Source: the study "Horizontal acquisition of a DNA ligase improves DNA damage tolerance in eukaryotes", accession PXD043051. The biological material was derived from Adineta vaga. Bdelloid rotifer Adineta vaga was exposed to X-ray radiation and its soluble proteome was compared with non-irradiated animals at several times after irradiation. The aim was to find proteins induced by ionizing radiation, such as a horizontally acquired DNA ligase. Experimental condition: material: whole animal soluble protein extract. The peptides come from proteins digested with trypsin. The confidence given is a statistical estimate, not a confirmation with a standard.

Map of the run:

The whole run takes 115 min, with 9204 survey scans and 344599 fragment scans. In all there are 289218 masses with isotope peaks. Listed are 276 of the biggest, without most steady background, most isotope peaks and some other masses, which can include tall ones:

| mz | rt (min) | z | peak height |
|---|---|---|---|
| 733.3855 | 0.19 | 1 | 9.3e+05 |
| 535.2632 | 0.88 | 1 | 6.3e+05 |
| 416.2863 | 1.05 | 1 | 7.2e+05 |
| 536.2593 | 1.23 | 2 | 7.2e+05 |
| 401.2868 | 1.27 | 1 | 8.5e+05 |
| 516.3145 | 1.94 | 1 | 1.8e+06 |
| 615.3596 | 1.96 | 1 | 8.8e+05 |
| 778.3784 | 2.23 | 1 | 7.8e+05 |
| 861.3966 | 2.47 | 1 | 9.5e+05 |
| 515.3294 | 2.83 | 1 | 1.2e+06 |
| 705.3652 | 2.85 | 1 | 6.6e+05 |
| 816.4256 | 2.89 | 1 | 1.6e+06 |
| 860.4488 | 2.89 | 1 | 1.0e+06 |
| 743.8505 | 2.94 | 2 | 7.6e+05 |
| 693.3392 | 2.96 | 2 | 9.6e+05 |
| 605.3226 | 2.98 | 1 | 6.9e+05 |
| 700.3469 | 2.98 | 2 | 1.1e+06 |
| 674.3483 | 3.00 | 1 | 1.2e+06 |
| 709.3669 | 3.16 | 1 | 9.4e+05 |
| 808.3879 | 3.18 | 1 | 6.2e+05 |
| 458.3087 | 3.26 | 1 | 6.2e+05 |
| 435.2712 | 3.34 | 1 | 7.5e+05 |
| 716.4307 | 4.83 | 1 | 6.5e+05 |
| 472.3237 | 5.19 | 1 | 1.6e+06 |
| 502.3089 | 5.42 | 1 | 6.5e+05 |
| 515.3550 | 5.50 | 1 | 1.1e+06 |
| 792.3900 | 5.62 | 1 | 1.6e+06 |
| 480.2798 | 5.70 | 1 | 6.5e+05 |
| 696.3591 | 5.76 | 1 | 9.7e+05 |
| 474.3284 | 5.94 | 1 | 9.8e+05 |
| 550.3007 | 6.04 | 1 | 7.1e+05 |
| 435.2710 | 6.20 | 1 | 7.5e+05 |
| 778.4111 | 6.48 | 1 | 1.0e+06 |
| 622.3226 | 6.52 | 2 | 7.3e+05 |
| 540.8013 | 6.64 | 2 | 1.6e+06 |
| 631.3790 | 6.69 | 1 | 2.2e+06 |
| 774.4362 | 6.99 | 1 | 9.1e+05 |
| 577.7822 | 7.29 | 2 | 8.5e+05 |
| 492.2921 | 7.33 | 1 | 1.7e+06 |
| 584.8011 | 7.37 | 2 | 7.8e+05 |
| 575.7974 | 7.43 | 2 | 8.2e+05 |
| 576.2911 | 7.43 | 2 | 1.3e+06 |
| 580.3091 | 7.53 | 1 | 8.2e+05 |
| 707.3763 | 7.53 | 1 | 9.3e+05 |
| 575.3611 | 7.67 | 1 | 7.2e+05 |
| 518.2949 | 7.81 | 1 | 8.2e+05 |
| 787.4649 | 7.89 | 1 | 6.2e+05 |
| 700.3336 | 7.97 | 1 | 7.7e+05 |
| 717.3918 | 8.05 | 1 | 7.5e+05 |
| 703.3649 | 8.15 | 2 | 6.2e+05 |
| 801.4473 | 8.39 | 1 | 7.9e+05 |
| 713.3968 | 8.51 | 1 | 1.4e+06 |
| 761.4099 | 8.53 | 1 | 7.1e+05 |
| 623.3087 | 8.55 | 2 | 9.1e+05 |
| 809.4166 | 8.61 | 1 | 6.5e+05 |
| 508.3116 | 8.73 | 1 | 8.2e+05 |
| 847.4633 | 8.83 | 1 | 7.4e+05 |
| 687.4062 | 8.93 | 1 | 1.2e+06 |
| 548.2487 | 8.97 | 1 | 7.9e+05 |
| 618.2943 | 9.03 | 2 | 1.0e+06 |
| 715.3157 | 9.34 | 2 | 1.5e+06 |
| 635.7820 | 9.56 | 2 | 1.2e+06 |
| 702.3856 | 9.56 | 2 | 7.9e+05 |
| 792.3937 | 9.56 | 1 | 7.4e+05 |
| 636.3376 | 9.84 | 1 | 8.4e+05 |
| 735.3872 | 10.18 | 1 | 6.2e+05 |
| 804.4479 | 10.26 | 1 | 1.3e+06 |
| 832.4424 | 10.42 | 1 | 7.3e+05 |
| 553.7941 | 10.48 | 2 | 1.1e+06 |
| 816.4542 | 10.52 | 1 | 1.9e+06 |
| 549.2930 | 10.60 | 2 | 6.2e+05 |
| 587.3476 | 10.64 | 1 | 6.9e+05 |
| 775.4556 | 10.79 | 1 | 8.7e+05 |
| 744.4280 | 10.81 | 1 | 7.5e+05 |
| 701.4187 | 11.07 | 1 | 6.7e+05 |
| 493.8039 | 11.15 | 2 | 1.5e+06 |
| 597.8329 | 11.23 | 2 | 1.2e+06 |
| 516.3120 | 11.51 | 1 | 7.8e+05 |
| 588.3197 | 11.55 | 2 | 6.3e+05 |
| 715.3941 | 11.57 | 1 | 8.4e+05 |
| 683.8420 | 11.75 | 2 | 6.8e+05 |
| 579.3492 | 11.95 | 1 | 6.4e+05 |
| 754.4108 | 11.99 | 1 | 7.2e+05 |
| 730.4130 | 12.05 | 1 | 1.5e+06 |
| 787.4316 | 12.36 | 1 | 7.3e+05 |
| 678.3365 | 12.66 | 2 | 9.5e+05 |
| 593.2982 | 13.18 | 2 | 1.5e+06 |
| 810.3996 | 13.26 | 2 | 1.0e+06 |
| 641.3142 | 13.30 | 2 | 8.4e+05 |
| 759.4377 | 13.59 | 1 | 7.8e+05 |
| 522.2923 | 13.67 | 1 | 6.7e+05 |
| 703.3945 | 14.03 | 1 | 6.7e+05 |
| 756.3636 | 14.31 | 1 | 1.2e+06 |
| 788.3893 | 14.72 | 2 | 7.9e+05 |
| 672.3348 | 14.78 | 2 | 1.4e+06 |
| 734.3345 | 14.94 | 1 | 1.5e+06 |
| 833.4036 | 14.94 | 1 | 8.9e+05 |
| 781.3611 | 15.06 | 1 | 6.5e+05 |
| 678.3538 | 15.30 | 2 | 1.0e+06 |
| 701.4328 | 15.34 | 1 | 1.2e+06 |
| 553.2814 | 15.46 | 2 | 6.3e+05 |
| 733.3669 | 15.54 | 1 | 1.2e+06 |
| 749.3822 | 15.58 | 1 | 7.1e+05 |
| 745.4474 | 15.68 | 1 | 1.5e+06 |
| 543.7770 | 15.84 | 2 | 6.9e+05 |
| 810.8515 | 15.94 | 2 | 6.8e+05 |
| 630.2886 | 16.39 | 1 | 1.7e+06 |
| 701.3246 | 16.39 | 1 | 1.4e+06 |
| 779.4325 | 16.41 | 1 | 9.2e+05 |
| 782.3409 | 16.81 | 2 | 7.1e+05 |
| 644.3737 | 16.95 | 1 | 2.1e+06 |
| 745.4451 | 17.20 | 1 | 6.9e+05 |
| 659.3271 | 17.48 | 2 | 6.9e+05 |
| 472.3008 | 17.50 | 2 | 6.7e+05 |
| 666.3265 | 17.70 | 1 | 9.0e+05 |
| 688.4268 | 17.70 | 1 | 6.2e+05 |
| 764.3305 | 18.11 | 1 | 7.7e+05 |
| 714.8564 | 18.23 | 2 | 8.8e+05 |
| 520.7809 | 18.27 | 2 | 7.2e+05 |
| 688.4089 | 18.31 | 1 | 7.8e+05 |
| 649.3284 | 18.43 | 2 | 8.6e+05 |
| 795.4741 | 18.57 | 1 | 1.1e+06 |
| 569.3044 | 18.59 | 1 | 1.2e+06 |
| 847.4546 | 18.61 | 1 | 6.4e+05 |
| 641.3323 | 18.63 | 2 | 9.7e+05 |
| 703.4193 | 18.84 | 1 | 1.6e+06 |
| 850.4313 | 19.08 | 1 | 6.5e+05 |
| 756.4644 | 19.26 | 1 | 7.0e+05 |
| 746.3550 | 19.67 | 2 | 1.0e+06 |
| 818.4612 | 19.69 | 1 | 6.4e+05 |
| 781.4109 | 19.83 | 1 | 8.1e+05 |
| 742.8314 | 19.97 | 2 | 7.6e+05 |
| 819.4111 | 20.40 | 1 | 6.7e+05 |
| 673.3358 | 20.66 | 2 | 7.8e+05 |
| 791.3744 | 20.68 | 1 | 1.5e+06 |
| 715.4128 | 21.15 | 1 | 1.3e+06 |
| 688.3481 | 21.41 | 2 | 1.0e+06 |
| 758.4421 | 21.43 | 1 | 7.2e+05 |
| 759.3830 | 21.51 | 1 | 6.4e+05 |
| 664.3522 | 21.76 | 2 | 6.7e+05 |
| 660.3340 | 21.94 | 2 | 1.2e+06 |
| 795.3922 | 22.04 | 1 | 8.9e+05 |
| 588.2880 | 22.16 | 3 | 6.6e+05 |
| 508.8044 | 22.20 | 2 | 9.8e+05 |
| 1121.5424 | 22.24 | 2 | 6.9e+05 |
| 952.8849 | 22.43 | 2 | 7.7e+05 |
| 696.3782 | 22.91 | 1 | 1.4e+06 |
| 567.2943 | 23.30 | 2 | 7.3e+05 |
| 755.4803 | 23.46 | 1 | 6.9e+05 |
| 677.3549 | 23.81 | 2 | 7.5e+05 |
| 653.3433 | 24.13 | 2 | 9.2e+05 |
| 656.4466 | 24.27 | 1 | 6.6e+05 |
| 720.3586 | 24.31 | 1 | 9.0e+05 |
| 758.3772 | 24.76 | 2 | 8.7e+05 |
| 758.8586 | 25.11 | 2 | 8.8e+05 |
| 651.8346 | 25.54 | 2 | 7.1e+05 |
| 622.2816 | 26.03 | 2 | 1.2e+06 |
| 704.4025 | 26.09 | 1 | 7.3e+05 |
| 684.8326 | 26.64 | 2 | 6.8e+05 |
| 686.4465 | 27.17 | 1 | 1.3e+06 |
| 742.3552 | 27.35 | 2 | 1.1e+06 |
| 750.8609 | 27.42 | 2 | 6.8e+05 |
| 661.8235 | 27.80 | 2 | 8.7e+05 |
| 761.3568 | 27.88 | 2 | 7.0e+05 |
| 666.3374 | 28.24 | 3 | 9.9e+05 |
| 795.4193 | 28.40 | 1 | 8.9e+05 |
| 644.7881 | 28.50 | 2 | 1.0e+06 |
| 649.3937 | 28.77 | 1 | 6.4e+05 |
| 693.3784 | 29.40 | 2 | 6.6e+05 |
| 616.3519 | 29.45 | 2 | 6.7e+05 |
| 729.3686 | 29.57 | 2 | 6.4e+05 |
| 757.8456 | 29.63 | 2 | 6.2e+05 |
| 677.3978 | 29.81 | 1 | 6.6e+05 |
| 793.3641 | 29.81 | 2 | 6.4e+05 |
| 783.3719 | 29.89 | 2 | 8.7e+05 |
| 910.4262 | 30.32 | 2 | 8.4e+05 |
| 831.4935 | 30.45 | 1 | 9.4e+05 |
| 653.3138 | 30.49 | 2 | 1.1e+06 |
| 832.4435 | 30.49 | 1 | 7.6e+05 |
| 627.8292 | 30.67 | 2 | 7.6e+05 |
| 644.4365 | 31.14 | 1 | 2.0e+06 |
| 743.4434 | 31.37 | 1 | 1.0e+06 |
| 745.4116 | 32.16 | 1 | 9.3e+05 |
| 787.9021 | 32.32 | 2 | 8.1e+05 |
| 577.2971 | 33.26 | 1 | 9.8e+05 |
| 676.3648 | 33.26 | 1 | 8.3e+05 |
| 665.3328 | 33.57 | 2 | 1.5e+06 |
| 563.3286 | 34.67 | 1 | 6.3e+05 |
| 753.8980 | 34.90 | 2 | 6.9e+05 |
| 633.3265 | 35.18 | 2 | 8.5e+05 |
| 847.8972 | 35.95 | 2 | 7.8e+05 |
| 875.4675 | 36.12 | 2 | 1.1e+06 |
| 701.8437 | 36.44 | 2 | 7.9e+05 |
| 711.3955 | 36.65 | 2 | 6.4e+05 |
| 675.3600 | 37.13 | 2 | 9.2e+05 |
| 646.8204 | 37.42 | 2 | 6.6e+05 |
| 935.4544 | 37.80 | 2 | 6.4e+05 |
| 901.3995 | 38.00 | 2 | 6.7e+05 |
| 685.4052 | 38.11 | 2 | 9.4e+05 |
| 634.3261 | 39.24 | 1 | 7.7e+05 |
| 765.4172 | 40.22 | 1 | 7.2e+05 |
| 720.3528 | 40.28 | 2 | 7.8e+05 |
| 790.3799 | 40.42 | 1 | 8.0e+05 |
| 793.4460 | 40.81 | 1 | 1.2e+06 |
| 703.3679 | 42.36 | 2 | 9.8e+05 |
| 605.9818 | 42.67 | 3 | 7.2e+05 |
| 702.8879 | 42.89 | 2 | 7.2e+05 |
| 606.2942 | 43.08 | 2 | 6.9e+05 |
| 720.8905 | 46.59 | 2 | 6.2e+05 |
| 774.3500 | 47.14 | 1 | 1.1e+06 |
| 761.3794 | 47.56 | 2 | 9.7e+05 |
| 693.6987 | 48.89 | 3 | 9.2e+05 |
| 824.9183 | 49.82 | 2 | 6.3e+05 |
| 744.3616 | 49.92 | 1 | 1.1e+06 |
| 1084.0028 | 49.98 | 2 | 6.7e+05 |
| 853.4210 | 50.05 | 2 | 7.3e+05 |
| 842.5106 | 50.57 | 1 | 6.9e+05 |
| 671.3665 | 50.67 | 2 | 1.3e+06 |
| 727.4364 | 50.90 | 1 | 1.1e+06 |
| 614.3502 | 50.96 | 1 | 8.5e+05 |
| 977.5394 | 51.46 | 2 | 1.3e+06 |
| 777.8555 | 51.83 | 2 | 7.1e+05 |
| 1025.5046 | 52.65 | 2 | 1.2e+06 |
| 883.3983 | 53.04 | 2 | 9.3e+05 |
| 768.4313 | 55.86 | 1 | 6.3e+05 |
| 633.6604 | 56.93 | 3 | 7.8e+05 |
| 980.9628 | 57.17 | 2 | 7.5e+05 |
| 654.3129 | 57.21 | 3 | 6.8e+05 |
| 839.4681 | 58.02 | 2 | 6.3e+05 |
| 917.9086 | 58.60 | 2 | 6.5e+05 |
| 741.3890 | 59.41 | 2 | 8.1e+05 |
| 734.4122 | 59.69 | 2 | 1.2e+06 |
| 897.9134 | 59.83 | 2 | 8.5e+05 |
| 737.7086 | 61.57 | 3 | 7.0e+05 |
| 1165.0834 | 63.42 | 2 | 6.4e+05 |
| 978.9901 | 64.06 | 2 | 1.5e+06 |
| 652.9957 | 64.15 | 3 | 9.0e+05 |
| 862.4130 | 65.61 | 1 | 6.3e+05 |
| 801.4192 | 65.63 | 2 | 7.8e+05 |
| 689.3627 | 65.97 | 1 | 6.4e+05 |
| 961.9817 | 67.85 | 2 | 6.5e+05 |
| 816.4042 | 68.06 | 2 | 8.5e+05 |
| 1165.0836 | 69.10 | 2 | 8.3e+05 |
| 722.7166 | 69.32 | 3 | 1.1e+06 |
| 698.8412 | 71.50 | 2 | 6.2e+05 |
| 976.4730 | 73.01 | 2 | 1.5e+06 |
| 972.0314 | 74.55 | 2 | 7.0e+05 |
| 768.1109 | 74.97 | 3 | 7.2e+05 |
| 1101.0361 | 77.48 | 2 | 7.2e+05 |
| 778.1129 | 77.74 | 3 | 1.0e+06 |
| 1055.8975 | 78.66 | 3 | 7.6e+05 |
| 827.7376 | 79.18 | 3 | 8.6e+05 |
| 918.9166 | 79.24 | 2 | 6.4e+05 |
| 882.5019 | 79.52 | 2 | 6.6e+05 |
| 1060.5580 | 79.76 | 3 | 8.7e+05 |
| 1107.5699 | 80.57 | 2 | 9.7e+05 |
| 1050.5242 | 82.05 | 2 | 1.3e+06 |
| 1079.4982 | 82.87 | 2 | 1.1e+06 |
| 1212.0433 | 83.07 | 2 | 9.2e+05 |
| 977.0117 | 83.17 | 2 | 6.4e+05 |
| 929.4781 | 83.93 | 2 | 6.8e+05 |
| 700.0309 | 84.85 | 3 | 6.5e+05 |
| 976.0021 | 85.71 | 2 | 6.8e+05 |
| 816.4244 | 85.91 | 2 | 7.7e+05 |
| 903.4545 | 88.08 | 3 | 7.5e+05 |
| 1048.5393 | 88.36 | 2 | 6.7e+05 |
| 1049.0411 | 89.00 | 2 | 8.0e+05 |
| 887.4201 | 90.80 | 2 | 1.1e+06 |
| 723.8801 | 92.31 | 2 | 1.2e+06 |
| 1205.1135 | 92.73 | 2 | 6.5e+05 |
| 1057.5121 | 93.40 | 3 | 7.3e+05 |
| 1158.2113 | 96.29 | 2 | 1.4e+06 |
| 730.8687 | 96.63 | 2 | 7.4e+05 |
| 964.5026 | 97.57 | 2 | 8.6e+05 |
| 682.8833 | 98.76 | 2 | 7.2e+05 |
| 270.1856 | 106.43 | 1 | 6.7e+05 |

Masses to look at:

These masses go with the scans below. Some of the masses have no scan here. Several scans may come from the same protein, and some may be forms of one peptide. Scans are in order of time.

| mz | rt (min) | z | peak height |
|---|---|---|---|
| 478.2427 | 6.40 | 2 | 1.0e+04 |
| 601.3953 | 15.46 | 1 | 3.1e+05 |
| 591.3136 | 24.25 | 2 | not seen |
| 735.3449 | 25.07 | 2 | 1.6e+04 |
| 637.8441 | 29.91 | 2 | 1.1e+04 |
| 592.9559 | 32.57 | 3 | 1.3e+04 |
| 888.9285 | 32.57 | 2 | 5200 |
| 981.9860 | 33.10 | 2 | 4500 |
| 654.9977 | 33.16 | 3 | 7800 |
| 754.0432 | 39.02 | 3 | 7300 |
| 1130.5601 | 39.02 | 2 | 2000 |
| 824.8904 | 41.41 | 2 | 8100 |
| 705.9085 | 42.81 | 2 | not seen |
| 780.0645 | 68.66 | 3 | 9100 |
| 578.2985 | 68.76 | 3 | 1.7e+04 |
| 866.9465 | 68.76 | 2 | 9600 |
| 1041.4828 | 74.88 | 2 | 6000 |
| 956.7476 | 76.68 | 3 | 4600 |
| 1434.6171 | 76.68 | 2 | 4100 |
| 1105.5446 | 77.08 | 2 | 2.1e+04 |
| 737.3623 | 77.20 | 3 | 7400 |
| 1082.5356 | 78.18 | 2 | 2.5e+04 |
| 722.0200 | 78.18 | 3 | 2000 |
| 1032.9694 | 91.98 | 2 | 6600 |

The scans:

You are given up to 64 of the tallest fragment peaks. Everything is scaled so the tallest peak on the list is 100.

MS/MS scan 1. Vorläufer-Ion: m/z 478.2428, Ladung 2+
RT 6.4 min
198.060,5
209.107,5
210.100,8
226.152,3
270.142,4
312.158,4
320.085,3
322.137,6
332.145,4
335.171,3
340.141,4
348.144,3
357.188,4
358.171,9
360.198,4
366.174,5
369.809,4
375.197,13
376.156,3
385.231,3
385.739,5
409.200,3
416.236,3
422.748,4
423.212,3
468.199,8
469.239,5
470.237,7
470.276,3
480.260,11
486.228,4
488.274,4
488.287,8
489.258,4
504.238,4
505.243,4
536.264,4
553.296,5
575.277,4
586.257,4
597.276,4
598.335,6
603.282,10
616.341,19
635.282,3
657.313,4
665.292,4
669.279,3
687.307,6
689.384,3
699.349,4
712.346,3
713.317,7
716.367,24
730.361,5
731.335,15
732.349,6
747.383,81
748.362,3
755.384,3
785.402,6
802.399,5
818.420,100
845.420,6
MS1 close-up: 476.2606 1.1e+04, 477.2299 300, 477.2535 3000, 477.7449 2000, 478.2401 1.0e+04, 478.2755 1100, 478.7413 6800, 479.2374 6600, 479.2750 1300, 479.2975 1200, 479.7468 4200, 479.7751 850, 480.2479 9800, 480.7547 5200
Peptide call: HAMQIAER (confidence 99%)
Peak identities:
209.107 b2
322.137 b3-H2O
340.141 b3
357.188 y3-H2O
358.171 y3-NH3
375.197 y3
468.199 b4
469.239 parent-H2O++
470.276 y4-H2O
488.287 y4
598.335 y5-H2O
616.341 y5
730.361 y6-NH3
747.383 y6
818.420 y7

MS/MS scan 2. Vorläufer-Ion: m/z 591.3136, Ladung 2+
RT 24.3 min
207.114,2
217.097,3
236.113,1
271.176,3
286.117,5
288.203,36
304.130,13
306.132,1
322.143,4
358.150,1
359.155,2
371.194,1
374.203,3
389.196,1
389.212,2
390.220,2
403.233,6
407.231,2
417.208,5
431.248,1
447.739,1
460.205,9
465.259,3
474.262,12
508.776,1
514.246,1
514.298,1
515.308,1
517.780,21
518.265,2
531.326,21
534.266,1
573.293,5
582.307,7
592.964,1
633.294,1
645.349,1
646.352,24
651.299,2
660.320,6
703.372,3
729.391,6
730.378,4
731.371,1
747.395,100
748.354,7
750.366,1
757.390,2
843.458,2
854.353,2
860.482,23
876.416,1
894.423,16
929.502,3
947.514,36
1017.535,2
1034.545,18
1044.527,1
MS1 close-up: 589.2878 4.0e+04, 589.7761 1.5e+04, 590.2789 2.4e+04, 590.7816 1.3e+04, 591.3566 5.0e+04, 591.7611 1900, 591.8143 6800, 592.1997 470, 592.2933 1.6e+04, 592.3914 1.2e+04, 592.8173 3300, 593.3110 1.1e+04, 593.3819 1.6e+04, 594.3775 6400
Peptide call: FSSITDKDIR (confidence 99%)
Peak identities:
207.114 a2
217.097 b2-H2O
271.176 y2-NH3
288.203 y2
304.130 b3-H2O
322.143 b3
359.155 internal DKD
374.203 y6++
403.233 y3
417.208 b4-H2O
460.205 internal TDKD
465.259 y8-H2O++
474.262 y8++
508.776 y9-H2O++
514.298 y4-NH3
517.780 y9++
518.265 b5-H2O
531.326 y4
582.307 parent-H2O++
633.294 b6-H2O
646.352 y5
651.299 b6
729.391 y6-H2O
730.378 y6-NH3
747.395 y6
843.458 y7-NH3
860.482 y7
876.416 b8-H2O
894.423 b8
929.502 y8-H2O
947.514 y8
1017.535 y9-NH3
1034.545 y9

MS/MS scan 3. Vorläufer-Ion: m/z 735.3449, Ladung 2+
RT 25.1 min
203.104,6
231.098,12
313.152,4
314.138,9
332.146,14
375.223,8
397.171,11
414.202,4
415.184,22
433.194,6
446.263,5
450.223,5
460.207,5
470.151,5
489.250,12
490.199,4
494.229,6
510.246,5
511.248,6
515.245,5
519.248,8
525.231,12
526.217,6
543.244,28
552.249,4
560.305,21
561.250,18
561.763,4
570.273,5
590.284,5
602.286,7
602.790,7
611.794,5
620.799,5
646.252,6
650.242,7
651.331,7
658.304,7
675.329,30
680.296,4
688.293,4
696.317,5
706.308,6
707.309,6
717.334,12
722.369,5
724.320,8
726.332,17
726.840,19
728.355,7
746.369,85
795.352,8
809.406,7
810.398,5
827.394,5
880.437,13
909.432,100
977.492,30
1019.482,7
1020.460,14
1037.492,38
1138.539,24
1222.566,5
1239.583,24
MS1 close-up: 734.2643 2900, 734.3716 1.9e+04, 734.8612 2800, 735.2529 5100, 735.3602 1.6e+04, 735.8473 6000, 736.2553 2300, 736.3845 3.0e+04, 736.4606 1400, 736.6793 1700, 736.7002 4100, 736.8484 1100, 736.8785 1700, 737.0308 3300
Peptide call: TETTQYADNADLK (confidence 99%)
Peak identities:
203.104 a2
231.098 b2
314.138 b3-H2O
332.146 b3
375.223 y3
414.202 internal NADL
415.184 b4-H2O
433.194 b4
446.263 y4
460.207 internal ETTQ
510.246 y9-H2O++
519.248 y9++
543.244 b5-H2O
560.305 y5
561.250 b5
658.304 y6-NH3
675.329 y6
696.317 a6
706.308 b6-H2O
724.320 b6
726.332 parent-H2O++
726.840 parent-H2O++ 13C
728.355 y7-H2O
746.369 y7
795.352 b7
909.432 y8
1019.482 y9-H2O
1020.460 y9-NH3
1037.492 y9
1138.539 y10
1222.566 y11-NH3
1239.583 y11

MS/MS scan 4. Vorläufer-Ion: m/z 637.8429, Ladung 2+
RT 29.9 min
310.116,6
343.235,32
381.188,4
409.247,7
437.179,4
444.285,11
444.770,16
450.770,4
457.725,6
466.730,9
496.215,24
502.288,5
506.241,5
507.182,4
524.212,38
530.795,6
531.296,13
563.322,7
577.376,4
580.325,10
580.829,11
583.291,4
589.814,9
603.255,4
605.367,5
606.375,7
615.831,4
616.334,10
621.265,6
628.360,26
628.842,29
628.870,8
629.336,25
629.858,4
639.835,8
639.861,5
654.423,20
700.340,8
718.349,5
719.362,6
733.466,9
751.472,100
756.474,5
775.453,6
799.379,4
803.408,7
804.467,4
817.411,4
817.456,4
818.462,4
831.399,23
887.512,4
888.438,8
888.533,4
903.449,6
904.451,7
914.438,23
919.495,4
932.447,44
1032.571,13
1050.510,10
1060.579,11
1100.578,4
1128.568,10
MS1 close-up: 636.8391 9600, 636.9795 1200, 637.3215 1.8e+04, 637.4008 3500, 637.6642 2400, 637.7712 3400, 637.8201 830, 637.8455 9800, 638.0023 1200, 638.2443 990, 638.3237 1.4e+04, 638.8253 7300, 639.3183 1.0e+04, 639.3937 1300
Peptide call: DVGDHPPITPVK (confidence 99%)
Peak identities:
310.116 internal GDH
343.235 y3
409.247 internal PPIT
444.285 y4
444.770 y8++
457.725 b9-H2O++
466.730 b9++
496.215 a5
502.288 y9++
506.241 b10-H2O++
524.212 b5
530.795 y10++
580.325 y11++
580.829 y11++ 13C
603.255 b6-H2O
605.367 internal PPITPV
621.265 b6
628.842 parent-H2O++
629.336 parent-NH3++
654.423 y6
733.466 y7-H2O
751.472 y7
803.408 a8
831.399 b8
888.533 y8
904.451 a9
914.438 b9-H2O
932.447 b9
1060.579 y10
1100.578 a11
1128.568 b11

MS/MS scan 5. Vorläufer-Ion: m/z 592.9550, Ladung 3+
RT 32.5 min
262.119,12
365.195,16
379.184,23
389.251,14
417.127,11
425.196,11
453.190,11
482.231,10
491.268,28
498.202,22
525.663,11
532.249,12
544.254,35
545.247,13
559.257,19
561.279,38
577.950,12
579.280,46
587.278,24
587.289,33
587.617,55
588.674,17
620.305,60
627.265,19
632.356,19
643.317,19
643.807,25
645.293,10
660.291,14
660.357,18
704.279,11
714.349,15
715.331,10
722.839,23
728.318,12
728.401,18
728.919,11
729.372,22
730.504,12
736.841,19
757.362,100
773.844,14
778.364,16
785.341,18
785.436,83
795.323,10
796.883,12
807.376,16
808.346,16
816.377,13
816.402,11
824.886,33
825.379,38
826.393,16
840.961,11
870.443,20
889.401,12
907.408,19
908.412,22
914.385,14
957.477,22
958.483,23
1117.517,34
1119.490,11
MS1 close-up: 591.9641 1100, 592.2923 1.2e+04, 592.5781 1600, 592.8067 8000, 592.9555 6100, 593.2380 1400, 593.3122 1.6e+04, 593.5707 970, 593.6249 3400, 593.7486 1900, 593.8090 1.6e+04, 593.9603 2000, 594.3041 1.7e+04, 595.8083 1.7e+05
Peptide call: KGFNNVC[+57.0215]SIHEWTGK (confidence 99%)
Peak identities:
262.119 internal FN
379.184 y6++
453.190 internal HEW
491.268 y4
544.254 b5-NH3
559.257 y9++
561.279 b5
579.280 b10++
587.278 parent-NH3+++
620.305 y5
632.356 a6
643.317 b6-NH3
643.807 b11++
660.357 b6
722.839 y12++
728.318 b12-NH3++
736.841 b12++
757.362 y6
778.364 b13-H2O++
807.376 b14-NH3++
816.377 y14-NH3++
824.886 y14++
870.443 y7
889.401 b8-H2O
907.408 b8
957.477 y8
958.483 y8 13C
1117.517 y9

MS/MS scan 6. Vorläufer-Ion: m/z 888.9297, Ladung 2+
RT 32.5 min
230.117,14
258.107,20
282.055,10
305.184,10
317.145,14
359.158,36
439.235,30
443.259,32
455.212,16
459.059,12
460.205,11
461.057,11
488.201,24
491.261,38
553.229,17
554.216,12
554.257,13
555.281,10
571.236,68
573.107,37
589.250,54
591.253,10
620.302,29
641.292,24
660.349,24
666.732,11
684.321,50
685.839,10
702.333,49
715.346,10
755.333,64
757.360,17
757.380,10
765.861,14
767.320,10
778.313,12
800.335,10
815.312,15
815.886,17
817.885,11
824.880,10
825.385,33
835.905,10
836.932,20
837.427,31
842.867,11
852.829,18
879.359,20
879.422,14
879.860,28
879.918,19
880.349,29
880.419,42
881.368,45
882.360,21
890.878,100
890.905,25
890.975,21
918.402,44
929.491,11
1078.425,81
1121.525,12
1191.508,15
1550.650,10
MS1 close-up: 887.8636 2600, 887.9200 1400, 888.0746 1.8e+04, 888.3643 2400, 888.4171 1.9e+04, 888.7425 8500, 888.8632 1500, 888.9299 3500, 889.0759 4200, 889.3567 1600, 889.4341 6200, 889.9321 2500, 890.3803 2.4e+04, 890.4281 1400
The same neutral mass as scan 5, in a different charge state and at about the same time. Recurring here: that scan's b6, y4, y5, y6 and y14++.
Peptide call: KGFNNVC[+57.0215]SIHEWTGK (confidence 90%)
Peak identities:
305.184 y3
491.261 y4
620.302 y5
660.349 b6
757.360 y6
815.886 b14++
824.880 y14++
879.918 parent-H2O++
880.419 parent-NH3++

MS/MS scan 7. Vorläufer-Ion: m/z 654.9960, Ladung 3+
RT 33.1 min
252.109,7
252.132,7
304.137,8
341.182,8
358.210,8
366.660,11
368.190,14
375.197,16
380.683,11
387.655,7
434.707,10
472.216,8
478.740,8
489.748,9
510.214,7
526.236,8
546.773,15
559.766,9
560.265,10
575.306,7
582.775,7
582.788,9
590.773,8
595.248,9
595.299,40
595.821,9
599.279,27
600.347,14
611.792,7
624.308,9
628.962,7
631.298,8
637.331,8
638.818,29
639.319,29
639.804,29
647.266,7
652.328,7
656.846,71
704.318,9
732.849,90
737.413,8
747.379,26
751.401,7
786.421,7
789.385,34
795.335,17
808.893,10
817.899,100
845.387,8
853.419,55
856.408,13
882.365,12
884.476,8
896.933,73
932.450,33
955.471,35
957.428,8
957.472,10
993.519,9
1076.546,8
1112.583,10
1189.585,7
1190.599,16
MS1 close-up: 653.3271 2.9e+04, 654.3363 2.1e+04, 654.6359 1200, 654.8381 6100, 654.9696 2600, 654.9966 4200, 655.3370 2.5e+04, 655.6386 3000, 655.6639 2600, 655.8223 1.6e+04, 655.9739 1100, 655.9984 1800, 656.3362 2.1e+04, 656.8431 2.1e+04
Peptide call: VASAGLGMSPHHAMQIAER (confidence 99%)
Peak identities:
368.190 b5-H2O
375.197 y3
546.773 y9++
595.299 y10++
638.818 y11++
639.319 y11++ 13C
732.849 y13++
747.379 y6
789.385 y14++
808.893 y15-H2O++
817.899 y15++
853.419 y16++
896.933 y17++
932.450 y18++
955.471 y8
1189.585 y10

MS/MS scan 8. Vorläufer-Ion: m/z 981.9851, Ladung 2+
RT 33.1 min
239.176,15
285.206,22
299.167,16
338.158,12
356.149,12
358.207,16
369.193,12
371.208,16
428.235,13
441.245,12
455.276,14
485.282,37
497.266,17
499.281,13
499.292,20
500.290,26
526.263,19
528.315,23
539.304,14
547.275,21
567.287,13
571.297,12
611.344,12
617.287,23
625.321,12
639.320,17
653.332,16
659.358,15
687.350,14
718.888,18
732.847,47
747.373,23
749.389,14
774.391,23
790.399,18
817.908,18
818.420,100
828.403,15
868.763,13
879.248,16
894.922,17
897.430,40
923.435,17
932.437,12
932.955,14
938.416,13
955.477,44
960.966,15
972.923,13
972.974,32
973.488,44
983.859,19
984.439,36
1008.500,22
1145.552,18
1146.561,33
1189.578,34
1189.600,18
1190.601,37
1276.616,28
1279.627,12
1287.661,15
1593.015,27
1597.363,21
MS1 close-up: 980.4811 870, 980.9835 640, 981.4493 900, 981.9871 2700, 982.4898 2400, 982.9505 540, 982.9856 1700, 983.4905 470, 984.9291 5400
The same neutral mass as scan 7, in a different charge state and at about the same time. Recurring here: scan 7's y6, y8, y10, y13++, y15++ and y18++.
Peptide call: VASAGLGMSPHHAMQIAER (confidence 99%)
Peak identities:
499.292 b6
659.358 a8
687.350 b8
732.847 y13++
747.373 y6
774.391 b9
817.908 y15++
818.420 y7
894.922 b18++
923.435 y18-H2O++
932.437 y18++
955.477 y8
972.974 parent-H2O++
973.488 parent-NH3++
1008.500 b11
1145.552 b12
1189.600 y10
1276.616 y11

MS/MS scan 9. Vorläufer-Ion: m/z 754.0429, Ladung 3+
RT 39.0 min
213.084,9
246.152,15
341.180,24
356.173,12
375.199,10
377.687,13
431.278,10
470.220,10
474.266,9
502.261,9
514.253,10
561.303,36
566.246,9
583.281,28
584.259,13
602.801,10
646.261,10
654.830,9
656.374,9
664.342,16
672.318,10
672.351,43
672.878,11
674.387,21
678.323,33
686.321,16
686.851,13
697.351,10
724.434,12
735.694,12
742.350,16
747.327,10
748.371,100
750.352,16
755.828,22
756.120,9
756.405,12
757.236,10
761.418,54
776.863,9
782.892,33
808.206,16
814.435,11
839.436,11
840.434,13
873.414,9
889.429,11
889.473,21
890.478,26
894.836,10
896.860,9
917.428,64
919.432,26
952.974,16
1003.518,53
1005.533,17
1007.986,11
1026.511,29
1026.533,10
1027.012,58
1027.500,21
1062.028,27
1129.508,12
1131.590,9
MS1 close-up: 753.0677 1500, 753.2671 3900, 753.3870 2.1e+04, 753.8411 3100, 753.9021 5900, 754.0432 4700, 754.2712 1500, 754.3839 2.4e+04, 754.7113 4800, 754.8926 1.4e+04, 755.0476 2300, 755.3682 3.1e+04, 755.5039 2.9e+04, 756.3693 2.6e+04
Peptide call: HAFNNLGYPDKNQSLSVEAR (confidence 99%)
Peak identities:
246.152 y2
341.180 internal PDK
356.173 b3
375.199 y3
377.687 b7++
470.220 b4
474.266 y4
502.261 y9++
561.303 y5
566.246 b5-H2O
583.281 internal PDKNQ
584.259 b5
656.374 y6-H2O
672.351 y12++
674.387 y6
686.321 b12++
697.351 b6
748.371 parent-NH3+++
750.352 b13++
761.418 y7
889.429 a8
889.473 y8
917.428 b8
952.974 y17++
1003.518 y9
1007.986 b18++
1026.511 y18++
1027.012 y18++ 13C
1062.028 y19++
1129.508 b10

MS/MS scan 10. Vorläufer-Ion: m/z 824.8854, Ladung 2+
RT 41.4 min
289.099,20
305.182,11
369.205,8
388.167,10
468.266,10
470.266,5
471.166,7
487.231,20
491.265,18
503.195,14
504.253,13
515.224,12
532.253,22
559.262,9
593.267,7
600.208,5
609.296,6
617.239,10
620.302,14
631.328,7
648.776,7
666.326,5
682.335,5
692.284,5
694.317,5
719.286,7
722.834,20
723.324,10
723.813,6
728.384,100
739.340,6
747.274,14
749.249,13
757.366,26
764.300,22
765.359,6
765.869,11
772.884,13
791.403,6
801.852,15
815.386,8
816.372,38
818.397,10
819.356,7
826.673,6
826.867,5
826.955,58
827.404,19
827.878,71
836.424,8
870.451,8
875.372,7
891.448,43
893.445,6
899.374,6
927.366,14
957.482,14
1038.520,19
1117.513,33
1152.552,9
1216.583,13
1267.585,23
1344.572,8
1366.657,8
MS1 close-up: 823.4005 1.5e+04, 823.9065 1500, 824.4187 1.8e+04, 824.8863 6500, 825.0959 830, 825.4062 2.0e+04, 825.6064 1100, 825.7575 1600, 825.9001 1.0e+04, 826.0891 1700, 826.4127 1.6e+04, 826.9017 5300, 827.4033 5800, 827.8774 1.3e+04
Compared with scan 5, this peptide measures about 128.09 Da lighter. The peaks in common include scan 5's y4, y5, y6, y7, y8, y9, y9++ and y12++.
Peptide call: GFNNVC[+57.0215]SIHEWTGK (confidence 99%)
Peak identities:
305.182 y3
491.265 y4
532.253 b5
559.262 y9++
620.302 y5
692.284 b6
722.834 y12++
723.324 b12++
757.366 y6
816.372 parent-NH3++
870.451 y7
875.372 b8-NH3
957.482 y8
1117.513 y9
1216.583 y10
1344.572 b11

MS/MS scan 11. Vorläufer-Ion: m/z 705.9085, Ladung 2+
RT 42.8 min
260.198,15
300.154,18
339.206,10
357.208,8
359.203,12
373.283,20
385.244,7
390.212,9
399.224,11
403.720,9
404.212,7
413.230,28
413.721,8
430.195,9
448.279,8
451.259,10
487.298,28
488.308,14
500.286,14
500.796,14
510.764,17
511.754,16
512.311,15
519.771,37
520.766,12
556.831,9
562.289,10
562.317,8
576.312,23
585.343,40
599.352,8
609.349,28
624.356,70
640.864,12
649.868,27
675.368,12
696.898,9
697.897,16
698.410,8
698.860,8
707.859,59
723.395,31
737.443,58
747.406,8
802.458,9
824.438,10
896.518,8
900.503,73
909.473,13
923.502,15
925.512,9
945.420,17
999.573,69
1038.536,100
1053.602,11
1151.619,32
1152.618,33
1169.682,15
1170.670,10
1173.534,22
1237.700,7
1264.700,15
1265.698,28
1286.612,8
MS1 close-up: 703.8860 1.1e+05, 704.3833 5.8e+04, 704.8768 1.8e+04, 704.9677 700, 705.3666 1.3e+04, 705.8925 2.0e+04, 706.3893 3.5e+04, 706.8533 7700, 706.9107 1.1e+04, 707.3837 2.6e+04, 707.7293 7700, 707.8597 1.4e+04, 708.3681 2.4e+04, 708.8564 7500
Peptide call: GRPNALNTVDLLK (confidence 95%)
Peak identities:
260.198 y2
373.283 y3
403.720 b8-H2O++
404.212 b8-NH3++
430.195 internal NTVD
488.308 y4
510.764 b10-H2O++
519.771 b10++
576.312 b11++
599.352 y11++
609.349 b6
696.898 parent-H2O++
723.395 b7
802.458 y7
824.438 b8
923.502 b9
1038.536 b10
1151.619 b11
1152.618 b11 13C
1264.700 b12

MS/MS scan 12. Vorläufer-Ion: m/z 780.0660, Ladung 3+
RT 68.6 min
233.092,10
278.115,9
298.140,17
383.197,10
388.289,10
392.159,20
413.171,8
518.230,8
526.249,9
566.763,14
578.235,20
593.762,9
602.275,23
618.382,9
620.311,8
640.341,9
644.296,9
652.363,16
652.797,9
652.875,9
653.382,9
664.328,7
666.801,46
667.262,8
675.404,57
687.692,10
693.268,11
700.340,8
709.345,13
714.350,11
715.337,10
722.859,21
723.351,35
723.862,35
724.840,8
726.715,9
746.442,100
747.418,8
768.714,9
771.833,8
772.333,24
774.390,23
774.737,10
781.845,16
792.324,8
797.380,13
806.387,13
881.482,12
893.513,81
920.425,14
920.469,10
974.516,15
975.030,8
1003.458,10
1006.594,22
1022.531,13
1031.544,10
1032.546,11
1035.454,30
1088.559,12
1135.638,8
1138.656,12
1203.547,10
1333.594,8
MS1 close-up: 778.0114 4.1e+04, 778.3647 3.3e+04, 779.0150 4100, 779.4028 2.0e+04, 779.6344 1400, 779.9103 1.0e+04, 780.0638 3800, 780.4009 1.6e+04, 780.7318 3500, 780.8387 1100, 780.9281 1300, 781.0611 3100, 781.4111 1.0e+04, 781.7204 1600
Peptide call: YNNWDKVDPAELFAGETLKK (confidence 99%)
Peak identities:
278.115 b2
298.140 internal PAE
388.289 y3
392.159 b3
518.230 b8++
566.763 b9++
578.235 b4
593.762 b10-NH3++
602.275 b10++
618.382 y5
652.363 y12++
666.801 b11++
675.404 y6
687.692 y18+++
693.268 b5
746.442 y7
774.390 parent-NH3+++
893.513 y8
920.425 b7
1006.594 y9
1022.531 y18-NH3++
1035.454 b8
1135.638 y10
1203.547 b10

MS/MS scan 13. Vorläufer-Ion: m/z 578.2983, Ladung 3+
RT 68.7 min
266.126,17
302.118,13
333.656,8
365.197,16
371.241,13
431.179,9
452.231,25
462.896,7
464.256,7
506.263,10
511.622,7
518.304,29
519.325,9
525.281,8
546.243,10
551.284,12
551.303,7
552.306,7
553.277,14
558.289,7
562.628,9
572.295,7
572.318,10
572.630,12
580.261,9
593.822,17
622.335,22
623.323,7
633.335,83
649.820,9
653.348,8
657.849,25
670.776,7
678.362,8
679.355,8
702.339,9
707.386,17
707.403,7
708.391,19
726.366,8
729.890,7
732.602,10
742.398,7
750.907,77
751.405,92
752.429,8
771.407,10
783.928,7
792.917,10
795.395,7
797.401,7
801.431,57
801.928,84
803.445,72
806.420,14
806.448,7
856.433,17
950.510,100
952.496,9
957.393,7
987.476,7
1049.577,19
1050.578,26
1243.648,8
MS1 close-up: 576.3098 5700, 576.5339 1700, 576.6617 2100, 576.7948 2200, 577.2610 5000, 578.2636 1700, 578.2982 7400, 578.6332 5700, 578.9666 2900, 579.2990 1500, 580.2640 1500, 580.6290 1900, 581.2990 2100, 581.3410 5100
Peptide call: MTSVAGHVFGIDFVPR (confidence 50%); MTSVAGHVFGLDFVPR (confidence 50%)
These differ only by I and L, which have the same mass.
Peak identities (first sequence):
266.126 internal AGH
302.118 b3-H2O
333.656 b7-H2O++
365.197 y6-NH3++
371.241 y3
518.304 y4
572.295 parent-H2O+++
572.630 parent-NH3+++
593.822 y10++
622.335 y11++
633.335 y5
657.849 y12++
707.386 y13++
742.398 y14-NH3++
750.907 y14++
751.405 y14++ 13C
792.917 y15-NH3++
801.431 y15++
801.928 y15++ 13C
803.445 y7
950.510 y8
987.476 b10
1049.577 y9
1243.648 y11

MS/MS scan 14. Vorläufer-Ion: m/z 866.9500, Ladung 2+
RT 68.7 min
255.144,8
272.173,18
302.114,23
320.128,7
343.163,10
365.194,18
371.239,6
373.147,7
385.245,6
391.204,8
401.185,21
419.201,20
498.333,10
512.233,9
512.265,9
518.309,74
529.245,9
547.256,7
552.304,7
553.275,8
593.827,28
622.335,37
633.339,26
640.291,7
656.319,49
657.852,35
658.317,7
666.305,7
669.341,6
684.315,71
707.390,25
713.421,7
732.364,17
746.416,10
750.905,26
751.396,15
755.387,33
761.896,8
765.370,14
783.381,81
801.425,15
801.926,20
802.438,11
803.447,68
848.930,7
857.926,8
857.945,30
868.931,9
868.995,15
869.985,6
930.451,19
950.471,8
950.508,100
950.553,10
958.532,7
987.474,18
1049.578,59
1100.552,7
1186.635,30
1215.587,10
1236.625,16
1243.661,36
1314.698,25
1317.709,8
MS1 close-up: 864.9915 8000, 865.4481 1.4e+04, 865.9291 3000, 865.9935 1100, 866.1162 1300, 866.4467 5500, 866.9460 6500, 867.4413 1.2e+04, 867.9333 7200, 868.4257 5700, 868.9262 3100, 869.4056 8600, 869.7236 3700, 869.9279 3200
Peptide call: MTSVAGHVFGIDFVPR (confidence 50%); MTSVAGHVFGLDFVPR (confidence 50%)
These differ only by I and L, which have the same mass.
Peak identities (first sequence):
255.144 y2-NH3
272.173 y2
302.114 b3-H2O
320.128 b3
365.194 internal VAGH
371.239 y3
391.204 a4
401.185 b4-H2O
419.201 b4
518.309 y4
529.245 b6-H2O
547.256 b6
593.827 y10++
622.335 y11++
633.339 y5
656.319 a7
657.852 y12++
666.305 b7-H2O
684.315 b7
707.390 y13++
746.416 y6
750.905 y14++
755.387 a8
765.370 b8-H2O
783.381 b8
801.425 y15++
801.926 y15++ 13C
803.447 y7
857.945 parent-H2O++
930.451 b9
950.508 y8
987.474 b10
1049.578 y9
1100.552 b11
1186.635 y10
1215.587 b12
1243.661 y11
1314.698 y12
Likely also present: VITAIYDLLGEENRK/2 at m/z 867.48, with b4 385.245, b5 498.333, y6 732.364, y8 958.532, y10 1236.625

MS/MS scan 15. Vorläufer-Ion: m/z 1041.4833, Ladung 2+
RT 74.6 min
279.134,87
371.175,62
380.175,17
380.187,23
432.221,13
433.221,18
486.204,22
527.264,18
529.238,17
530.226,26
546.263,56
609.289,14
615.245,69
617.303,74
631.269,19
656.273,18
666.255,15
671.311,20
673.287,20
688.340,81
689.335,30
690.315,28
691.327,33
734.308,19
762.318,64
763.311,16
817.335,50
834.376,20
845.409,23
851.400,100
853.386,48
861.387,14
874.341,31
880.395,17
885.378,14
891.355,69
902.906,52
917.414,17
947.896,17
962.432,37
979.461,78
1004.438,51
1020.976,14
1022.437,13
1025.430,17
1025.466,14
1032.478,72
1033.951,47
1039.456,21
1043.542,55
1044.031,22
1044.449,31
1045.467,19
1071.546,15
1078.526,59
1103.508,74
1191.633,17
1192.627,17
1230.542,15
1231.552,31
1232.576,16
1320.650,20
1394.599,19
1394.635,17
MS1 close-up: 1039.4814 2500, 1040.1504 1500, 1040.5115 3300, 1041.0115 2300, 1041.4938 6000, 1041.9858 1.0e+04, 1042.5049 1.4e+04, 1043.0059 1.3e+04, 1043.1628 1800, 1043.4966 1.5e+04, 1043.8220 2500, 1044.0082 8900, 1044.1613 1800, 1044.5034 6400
Peptide call: C[+57.0215]PLDEFELVQYAANNNGK (confidence 98%)
Peak identities:
371.175 b3
432.221 y4
486.204 b4
529.238 y5-NH3
546.263 y5
615.245 b5
617.303 y6
671.311 y7-NH3
688.340 y7
762.318 b6
834.376 y8-NH3
851.400 y8
891.355 b7
962.432 y9-NH3
979.461 y9
1004.438 b8
1032.478 parent-H2O++
1078.526 y10
1103.508 b9
1231.552 b10
1320.650 y12
1394.635 b11

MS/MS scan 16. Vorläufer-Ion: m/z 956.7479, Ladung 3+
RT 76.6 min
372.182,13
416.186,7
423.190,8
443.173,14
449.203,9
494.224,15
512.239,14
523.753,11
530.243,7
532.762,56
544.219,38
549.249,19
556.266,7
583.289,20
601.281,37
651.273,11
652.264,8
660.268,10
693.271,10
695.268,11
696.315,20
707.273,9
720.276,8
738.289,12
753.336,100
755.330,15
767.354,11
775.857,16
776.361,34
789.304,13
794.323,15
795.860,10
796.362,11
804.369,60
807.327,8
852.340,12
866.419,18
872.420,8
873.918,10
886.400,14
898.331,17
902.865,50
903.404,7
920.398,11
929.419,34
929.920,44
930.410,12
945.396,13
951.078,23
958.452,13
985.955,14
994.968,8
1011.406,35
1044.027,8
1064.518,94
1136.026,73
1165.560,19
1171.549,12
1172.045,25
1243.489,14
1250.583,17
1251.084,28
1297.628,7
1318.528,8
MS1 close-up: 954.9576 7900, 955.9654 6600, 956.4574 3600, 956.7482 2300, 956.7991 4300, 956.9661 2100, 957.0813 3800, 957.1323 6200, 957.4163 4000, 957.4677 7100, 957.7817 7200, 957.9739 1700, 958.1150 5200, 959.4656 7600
Peptide call: YGDLDSSC[+57.0215]ISYGPC[+57.0215]QTPTLGFC[+57.0215]VDR (confidence 99%)
Peak identities:
372.182 y3-NH3
443.173 internal GPC[+57.0215]Q
449.203 b4
523.753 y9-H2O++
532.762 y9++
549.249 y4
583.289 y10++
696.315 y5
720.276 b7-H2O
738.289 b7
753.336 y6
767.354 y13-NH3++
775.857 y13++
795.860 y14-NH3++
796.362 y14-NH3++ 13C
804.369 y14++
866.419 y7
898.331 b8
920.398 y16-H2O++
929.419 y16++
929.920 y16++ 13C
951.078 parent-NH3+++
985.955 y17++
1011.406 b9
1064.518 y9
1165.560 y10
1243.489 b11-H2O
1318.528 b12

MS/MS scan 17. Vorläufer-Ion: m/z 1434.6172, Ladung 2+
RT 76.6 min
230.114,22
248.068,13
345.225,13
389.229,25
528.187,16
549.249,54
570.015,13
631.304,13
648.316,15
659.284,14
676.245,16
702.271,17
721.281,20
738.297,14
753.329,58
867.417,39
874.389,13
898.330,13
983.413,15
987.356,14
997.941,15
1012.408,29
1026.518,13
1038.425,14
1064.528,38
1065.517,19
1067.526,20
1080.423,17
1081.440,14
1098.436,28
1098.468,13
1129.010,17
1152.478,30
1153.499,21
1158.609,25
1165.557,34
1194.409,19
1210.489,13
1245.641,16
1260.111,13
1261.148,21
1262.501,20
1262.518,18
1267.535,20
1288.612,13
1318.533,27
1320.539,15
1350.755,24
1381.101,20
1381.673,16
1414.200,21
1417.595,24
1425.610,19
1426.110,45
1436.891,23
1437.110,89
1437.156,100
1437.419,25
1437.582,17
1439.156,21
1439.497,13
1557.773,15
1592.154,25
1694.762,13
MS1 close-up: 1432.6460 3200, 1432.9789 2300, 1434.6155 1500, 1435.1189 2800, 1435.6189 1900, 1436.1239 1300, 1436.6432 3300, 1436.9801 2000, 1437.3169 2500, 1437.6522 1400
The same neutral mass as scan 16, at another charge and at about the same time. Shared peaks include scan 16's b7, b8, b12, y4, y6, y9 and y10.
Peptide call: YGDLDSSC[+57.0215]ISYGPC[+57.0215]QTPTLGFC[+57.0215]VDR (confidence 90%)
Peak identities:
549.249 y4
738.297 b7
753.329 y6
898.330 b8
1064.528 y9
1080.423 b10-H2O
1098.436 b10
1165.557 y10
1318.533 b12
1425.610 parent-H2O++
1426.110 parent-NH3++

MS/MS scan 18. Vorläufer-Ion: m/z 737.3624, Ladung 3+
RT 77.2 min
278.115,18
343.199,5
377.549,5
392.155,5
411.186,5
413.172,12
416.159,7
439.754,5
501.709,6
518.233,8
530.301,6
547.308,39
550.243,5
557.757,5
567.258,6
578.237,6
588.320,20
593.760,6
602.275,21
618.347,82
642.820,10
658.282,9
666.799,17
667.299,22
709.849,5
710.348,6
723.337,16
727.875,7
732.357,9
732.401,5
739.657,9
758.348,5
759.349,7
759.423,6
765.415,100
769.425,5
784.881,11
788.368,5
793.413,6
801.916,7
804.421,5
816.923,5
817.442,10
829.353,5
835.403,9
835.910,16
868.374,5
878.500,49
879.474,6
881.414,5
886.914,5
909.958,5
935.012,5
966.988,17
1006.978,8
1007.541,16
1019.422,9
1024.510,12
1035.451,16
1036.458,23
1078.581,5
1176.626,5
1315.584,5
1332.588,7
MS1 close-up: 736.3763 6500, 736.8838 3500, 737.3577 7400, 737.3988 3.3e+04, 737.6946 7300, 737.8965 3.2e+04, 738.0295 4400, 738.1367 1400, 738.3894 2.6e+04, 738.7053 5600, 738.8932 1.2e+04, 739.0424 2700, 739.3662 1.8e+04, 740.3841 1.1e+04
Relative to scan 12, this peptide measures about 128.11 Da lighter. The peaks in common include scan 12's b2, b3, b4, b8, b8++, b10++ and b11++. Shifted by that mass, divided by the ion's charge: scan 12's y8 to 765.415 (y7 here), y9 to 878.500 (y8 here), y10 to 1007.541 (y9 here), y12++ to 588.320 (y11++ here).
Peptide call: YNNWDKVDPAELFAGETLK (confidence 99%)
Peak identities:
278.115 b2
343.199 internal DKV
392.155 b3
411.186 b6++
416.159 internal NWD
439.754 y8++
518.233 b8++
547.308 y5
550.243 a4
557.757 b9-H2O++
578.237 b4
588.320 y11++
593.760 b10-NH3++
602.275 b10++
618.347 y6
658.282 b11-NH3++
666.799 b11++
667.299 b11++ 13C
723.337 b12++
759.423 y14++
765.415 y7
788.368 b13-NH3++
816.923 y15++
878.500 y8
909.958 y16++
966.988 y17++
1007.541 y9
1035.451 b8
1078.581 y10
1332.588 b11

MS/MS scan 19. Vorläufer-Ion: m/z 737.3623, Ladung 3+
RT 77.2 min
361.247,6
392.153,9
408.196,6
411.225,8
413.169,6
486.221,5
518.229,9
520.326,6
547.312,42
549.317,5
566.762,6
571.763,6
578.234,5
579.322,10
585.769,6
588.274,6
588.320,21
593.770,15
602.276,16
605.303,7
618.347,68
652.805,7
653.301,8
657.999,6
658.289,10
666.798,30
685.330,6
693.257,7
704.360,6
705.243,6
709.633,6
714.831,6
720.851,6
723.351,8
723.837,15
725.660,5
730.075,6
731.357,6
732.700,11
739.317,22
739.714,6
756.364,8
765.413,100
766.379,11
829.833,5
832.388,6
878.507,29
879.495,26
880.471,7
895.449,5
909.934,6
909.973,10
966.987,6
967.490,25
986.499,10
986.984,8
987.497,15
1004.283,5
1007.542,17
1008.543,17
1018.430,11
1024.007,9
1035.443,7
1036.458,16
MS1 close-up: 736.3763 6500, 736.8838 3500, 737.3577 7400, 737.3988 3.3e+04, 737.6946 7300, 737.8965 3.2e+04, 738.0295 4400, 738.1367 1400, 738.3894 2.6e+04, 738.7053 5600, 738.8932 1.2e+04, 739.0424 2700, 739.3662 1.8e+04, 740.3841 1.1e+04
Same precursor as scan 18 and at about the same time. Shared peaks include scan 18's y5, y6, y7, y8, y9, y11++, y16++ and y17++.
Peptide call: YNNWDKVDPAELFAGETLK (confidence 99%)
Peak identities:
361.247 y3
392.153 b3
411.225 internal PAEL
413.169 internal DPAE
518.229 b8++
547.312 y5
566.762 b9++
578.234 b4
579.322 y11-H2O++
588.320 y11++
593.770 b10-NH3++
602.276 b10++
618.347 y6
658.289 b11-NH3++
666.798 b11++
693.257 b5
714.831 b12-NH3++
723.351 b12++
731.357 parent-H2O+++
765.413 y7
832.388 b14++
878.507 y8
909.973 y16++
966.987 y17++
1007.542 y9
1008.543 y9 13C
1018.430 b8-NH3
1024.007 y18++
1035.443 b8

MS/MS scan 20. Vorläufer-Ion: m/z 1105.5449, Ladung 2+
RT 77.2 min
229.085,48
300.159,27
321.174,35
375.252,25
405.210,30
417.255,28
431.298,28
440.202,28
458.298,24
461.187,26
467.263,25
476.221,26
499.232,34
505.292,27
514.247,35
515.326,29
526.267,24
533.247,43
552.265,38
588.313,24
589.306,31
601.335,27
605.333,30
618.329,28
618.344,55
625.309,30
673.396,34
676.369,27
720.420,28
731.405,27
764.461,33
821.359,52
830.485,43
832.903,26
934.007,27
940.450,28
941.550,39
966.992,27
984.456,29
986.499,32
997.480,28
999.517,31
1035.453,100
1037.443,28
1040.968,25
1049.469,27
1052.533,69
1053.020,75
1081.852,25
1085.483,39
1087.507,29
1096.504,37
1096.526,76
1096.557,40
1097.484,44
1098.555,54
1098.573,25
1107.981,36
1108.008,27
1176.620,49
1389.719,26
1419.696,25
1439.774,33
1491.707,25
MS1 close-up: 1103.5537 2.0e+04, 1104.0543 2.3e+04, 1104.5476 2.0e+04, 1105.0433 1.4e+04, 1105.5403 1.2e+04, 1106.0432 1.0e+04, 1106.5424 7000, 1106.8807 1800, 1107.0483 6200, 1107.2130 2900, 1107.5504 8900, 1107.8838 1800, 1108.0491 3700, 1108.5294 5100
Same neutral mass as scan 18, at another charge and at about the same time. The peaks in common include that scan's b8, y6, y11++ and y17++.
Peptide call: YNNWDKVDPAELFAGETLK (confidence 60%)
Peak identities:
588.313 y11++
618.344 y6
821.359 b6
966.992 y17++
1035.453 b8
1096.526 parent-H2O++
1389.719 y13

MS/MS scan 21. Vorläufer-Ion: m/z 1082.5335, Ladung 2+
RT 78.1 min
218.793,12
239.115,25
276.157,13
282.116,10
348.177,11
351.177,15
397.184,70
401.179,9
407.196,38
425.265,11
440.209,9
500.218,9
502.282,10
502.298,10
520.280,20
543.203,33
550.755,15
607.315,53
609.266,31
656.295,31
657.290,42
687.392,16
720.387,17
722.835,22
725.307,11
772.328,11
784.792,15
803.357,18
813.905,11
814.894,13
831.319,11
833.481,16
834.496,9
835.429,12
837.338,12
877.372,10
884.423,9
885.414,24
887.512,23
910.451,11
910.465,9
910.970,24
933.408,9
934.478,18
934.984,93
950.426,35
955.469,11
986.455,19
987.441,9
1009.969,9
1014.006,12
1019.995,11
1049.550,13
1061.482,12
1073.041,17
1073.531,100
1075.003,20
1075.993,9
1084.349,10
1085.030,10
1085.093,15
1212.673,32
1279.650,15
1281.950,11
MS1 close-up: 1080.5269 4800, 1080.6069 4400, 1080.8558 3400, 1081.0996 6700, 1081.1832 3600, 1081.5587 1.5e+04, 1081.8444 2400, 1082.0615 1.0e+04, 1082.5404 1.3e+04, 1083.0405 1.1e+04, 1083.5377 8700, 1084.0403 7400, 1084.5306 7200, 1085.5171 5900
Peptide call: HTSAPDYLTESELISLMEK (confidence 99%)
Peak identities:
239.115 b2
276.157 y2
397.184 b4
407.196 y3
520.280 y4
607.315 y5
609.266 b6
657.290 b12-H2O++
722.835 b13++
772.328 b7
833.481 y7
885.414 b8
986.455 b9
1014.006 y18++
1049.550 y9
1073.531 parent-H2O++
1279.650 y11

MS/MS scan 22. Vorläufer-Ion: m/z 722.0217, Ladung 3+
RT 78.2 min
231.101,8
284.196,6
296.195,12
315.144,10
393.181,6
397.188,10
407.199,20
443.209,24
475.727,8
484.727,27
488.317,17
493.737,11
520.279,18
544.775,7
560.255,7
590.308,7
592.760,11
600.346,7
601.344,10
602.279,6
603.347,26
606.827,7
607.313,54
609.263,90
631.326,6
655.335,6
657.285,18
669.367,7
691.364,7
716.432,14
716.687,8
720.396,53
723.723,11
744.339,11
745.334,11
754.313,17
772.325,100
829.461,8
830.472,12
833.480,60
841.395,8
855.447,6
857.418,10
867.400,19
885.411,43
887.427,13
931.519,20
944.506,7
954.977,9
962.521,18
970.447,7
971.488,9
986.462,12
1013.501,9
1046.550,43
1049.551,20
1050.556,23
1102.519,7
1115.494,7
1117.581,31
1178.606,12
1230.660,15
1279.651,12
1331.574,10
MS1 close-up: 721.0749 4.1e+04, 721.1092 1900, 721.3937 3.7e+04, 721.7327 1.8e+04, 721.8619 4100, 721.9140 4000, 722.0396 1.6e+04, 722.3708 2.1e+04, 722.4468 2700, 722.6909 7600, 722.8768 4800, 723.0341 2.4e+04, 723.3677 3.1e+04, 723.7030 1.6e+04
Same neutral mass as scan 21, at another charge and at about the same time. The peaks in common include that scan's b8, b9, y3, y4, y5, y7, y9 and y11.
Peptide call: HTSAPDYLTESELISLMEK (confidence 99%)
Peak identities:
397.188 b4
407.199 y3
443.209 b8++
484.727 b9-H2O++
493.737 b9++
520.279 y4
592.760 b11-H2O++
607.313 y5
609.263 b6
631.326 y11-H2O++
657.285 b12-H2O++
720.396 y6
754.313 b7-H2O
772.325 b7
833.480 y7
857.418 a8
867.400 b8-H2O
885.411 b8
944.506 y8-H2O
954.977 y17-NH3++
962.521 y8
986.462 b9
1049.551 y9
1050.556 y9 13C
1115.494 b10
1178.606 y10
1279.651 y11
1331.574 b12

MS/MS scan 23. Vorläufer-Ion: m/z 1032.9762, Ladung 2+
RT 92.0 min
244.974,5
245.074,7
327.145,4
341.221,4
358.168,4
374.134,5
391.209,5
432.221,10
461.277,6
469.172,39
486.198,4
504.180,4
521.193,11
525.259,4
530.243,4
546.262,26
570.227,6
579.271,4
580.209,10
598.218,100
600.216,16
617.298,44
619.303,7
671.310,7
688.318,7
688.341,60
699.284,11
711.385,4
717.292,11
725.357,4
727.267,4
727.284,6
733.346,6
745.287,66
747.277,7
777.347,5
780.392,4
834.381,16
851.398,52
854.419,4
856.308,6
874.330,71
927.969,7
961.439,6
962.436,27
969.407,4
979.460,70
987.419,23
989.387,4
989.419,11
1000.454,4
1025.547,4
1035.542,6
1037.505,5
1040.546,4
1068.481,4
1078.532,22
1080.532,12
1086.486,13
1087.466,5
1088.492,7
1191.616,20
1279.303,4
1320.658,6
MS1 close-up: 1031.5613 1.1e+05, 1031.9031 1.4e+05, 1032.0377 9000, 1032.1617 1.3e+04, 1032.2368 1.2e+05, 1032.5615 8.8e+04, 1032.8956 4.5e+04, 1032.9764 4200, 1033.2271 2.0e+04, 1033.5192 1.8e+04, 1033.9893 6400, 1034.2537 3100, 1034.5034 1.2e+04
Compared with scan 15, the neutral mass is about 17.01 Da lighter. Shared peaks include scan 15's y4, y5, y6, y7, y8, y9, y10 and y12. Moved by the same mass: that scan's b5 to 598.218, b6 to 745.287, b7 to 874.330, b8 to 987.419, b9 to 1086.486.
Peptide call: C[+39.9949]PLDEFELVQYAANNNGK (confidence 70%)
Peak identities:
341.221 internal LVQ
432.221 y4
469.172 b4
546.262 y5
570.227 a5
580.209 b5-H2O
598.218 b5
617.298 y6
671.310 y7-NH3
688.341 y7
717.292 a6
725.357 y13-H2O++
727.267 b6-H2O
745.287 b6
834.381 y8-NH3
851.398 y8
856.308 b7-H2O
874.330 b7
962.436 y9-NH3
969.407 b8-H2O
979.460 y9
987.419 b8
1068.481 b9-H2O
1078.532 y10
1086.486 b9
1191.616 y11
1320.658 y12

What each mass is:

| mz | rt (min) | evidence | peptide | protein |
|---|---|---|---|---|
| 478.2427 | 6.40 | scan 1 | HAMQIAER | DNA topoisomerase (A0A814D4A1) |
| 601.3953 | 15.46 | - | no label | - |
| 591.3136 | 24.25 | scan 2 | FSSITDKDIR | DNA topoisomerase (A0A814D4A1) |
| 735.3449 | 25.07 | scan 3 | TETTQYADNADLK | DNA topoisomerase (A0A814D4A1) |
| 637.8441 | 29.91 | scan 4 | DVGDHPPITPVK | DNA topoisomerase (A0A814D4A1) |
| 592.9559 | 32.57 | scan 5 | KGFNNVC[+57.0215]SIHEWTGK | DNA topoisomerase (A0A814D4A1) |
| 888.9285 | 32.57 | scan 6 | KGFNNVC[+57.0215]SIHEWTGK | DNA topoisomerase (A0A814D4A1) |
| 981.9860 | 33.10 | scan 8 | VASAGLGMSPHHAMQIAER | DNA topoisomerase (A0A814D4A1) |
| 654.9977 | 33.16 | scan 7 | VASAGLGMSPHHAMQIAER | DNA topoisomerase (A0A814D4A1) |
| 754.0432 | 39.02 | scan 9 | HAFNNLGYPDKNQSLSVEAR | DNA topoisomerase (A0A814D4A1) |
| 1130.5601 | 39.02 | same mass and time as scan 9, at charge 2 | HAFNNLGYPDKNQSLSVEAR | DNA topoisomerase (A0A814D4A1) |
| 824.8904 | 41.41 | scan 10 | GFNNVC[+57.0215]SIHEWTGK | DNA topoisomerase (A0A814D4A1) |
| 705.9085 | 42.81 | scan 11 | GRPNALNTVDLLK | a variant or close relative of DNA topoisomerase (A0A814D4A1) |
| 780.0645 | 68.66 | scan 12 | YNNWDKVDPAELFAGETLKK | DNA topoisomerase (A0A814D4A1) |
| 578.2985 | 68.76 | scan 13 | MTSVAGHVFGIDFVPR (I or L uncertain) | DNA topoisomerase (A0A814D4A1) |
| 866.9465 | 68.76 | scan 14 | MTSVAGHVFGIDFVPR (I or L uncertain) | DNA topoisomerase (A0A814D4A1) |
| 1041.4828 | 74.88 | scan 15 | C[+57.0215]PLDEFELVQYAANNNGK | a variant or close relative of DNA topoisomerase (A0A814D4A1) |
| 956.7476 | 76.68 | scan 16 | YGDLDSSC[+57.0215]ISYGPC[+57.0215]QTPTLGFC[+57.0215]VDR | DNA topoisomerase (A0A814D4A1) |
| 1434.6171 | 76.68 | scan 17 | YGDLDSSC[+57.0215]ISYGPC[+57.0215]QTPTLGFC[+57.0215]VDR | DNA topoisomerase (A0A814D4A1) |
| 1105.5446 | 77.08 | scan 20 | YNNWDKVDPAELFAGETLK (uncertain) | DNA topoisomerase (A0A814D4A1), if the peptide is right |
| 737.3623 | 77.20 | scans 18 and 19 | YNNWDKVDPAELFAGETLK | DNA topoisomerase (A0A814D4A1) |
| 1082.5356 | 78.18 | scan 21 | HTSAPDYLTESELISLMEK | a variant or close relative of DNA topoisomerase (A0A814D4A1) |
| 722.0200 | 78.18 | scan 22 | HTSAPDYLTESELISLMEK | a variant or close relative of DNA topoisomerase (A0A814D4A1) |
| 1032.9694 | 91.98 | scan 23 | C[+39.9949]PLDEFELVQYAANNNGK (uncertain) | a variant or close relative of DNA topoisomerase (A0A814D4A1), if the peptide is right |

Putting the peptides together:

- Scans 1, 2, 3, 4, 5, 6, 7, 8, 9, 10, 11, 12, 13, 14, 15, 16, 17, 18, 19, 21 and 22: 15 peptides of DNA topoisomerase (EDS130_LOCUS21374, A0A814D4A1, Adineta ricciae) or of its close relatives. Scans 20 and 23 may belong here too.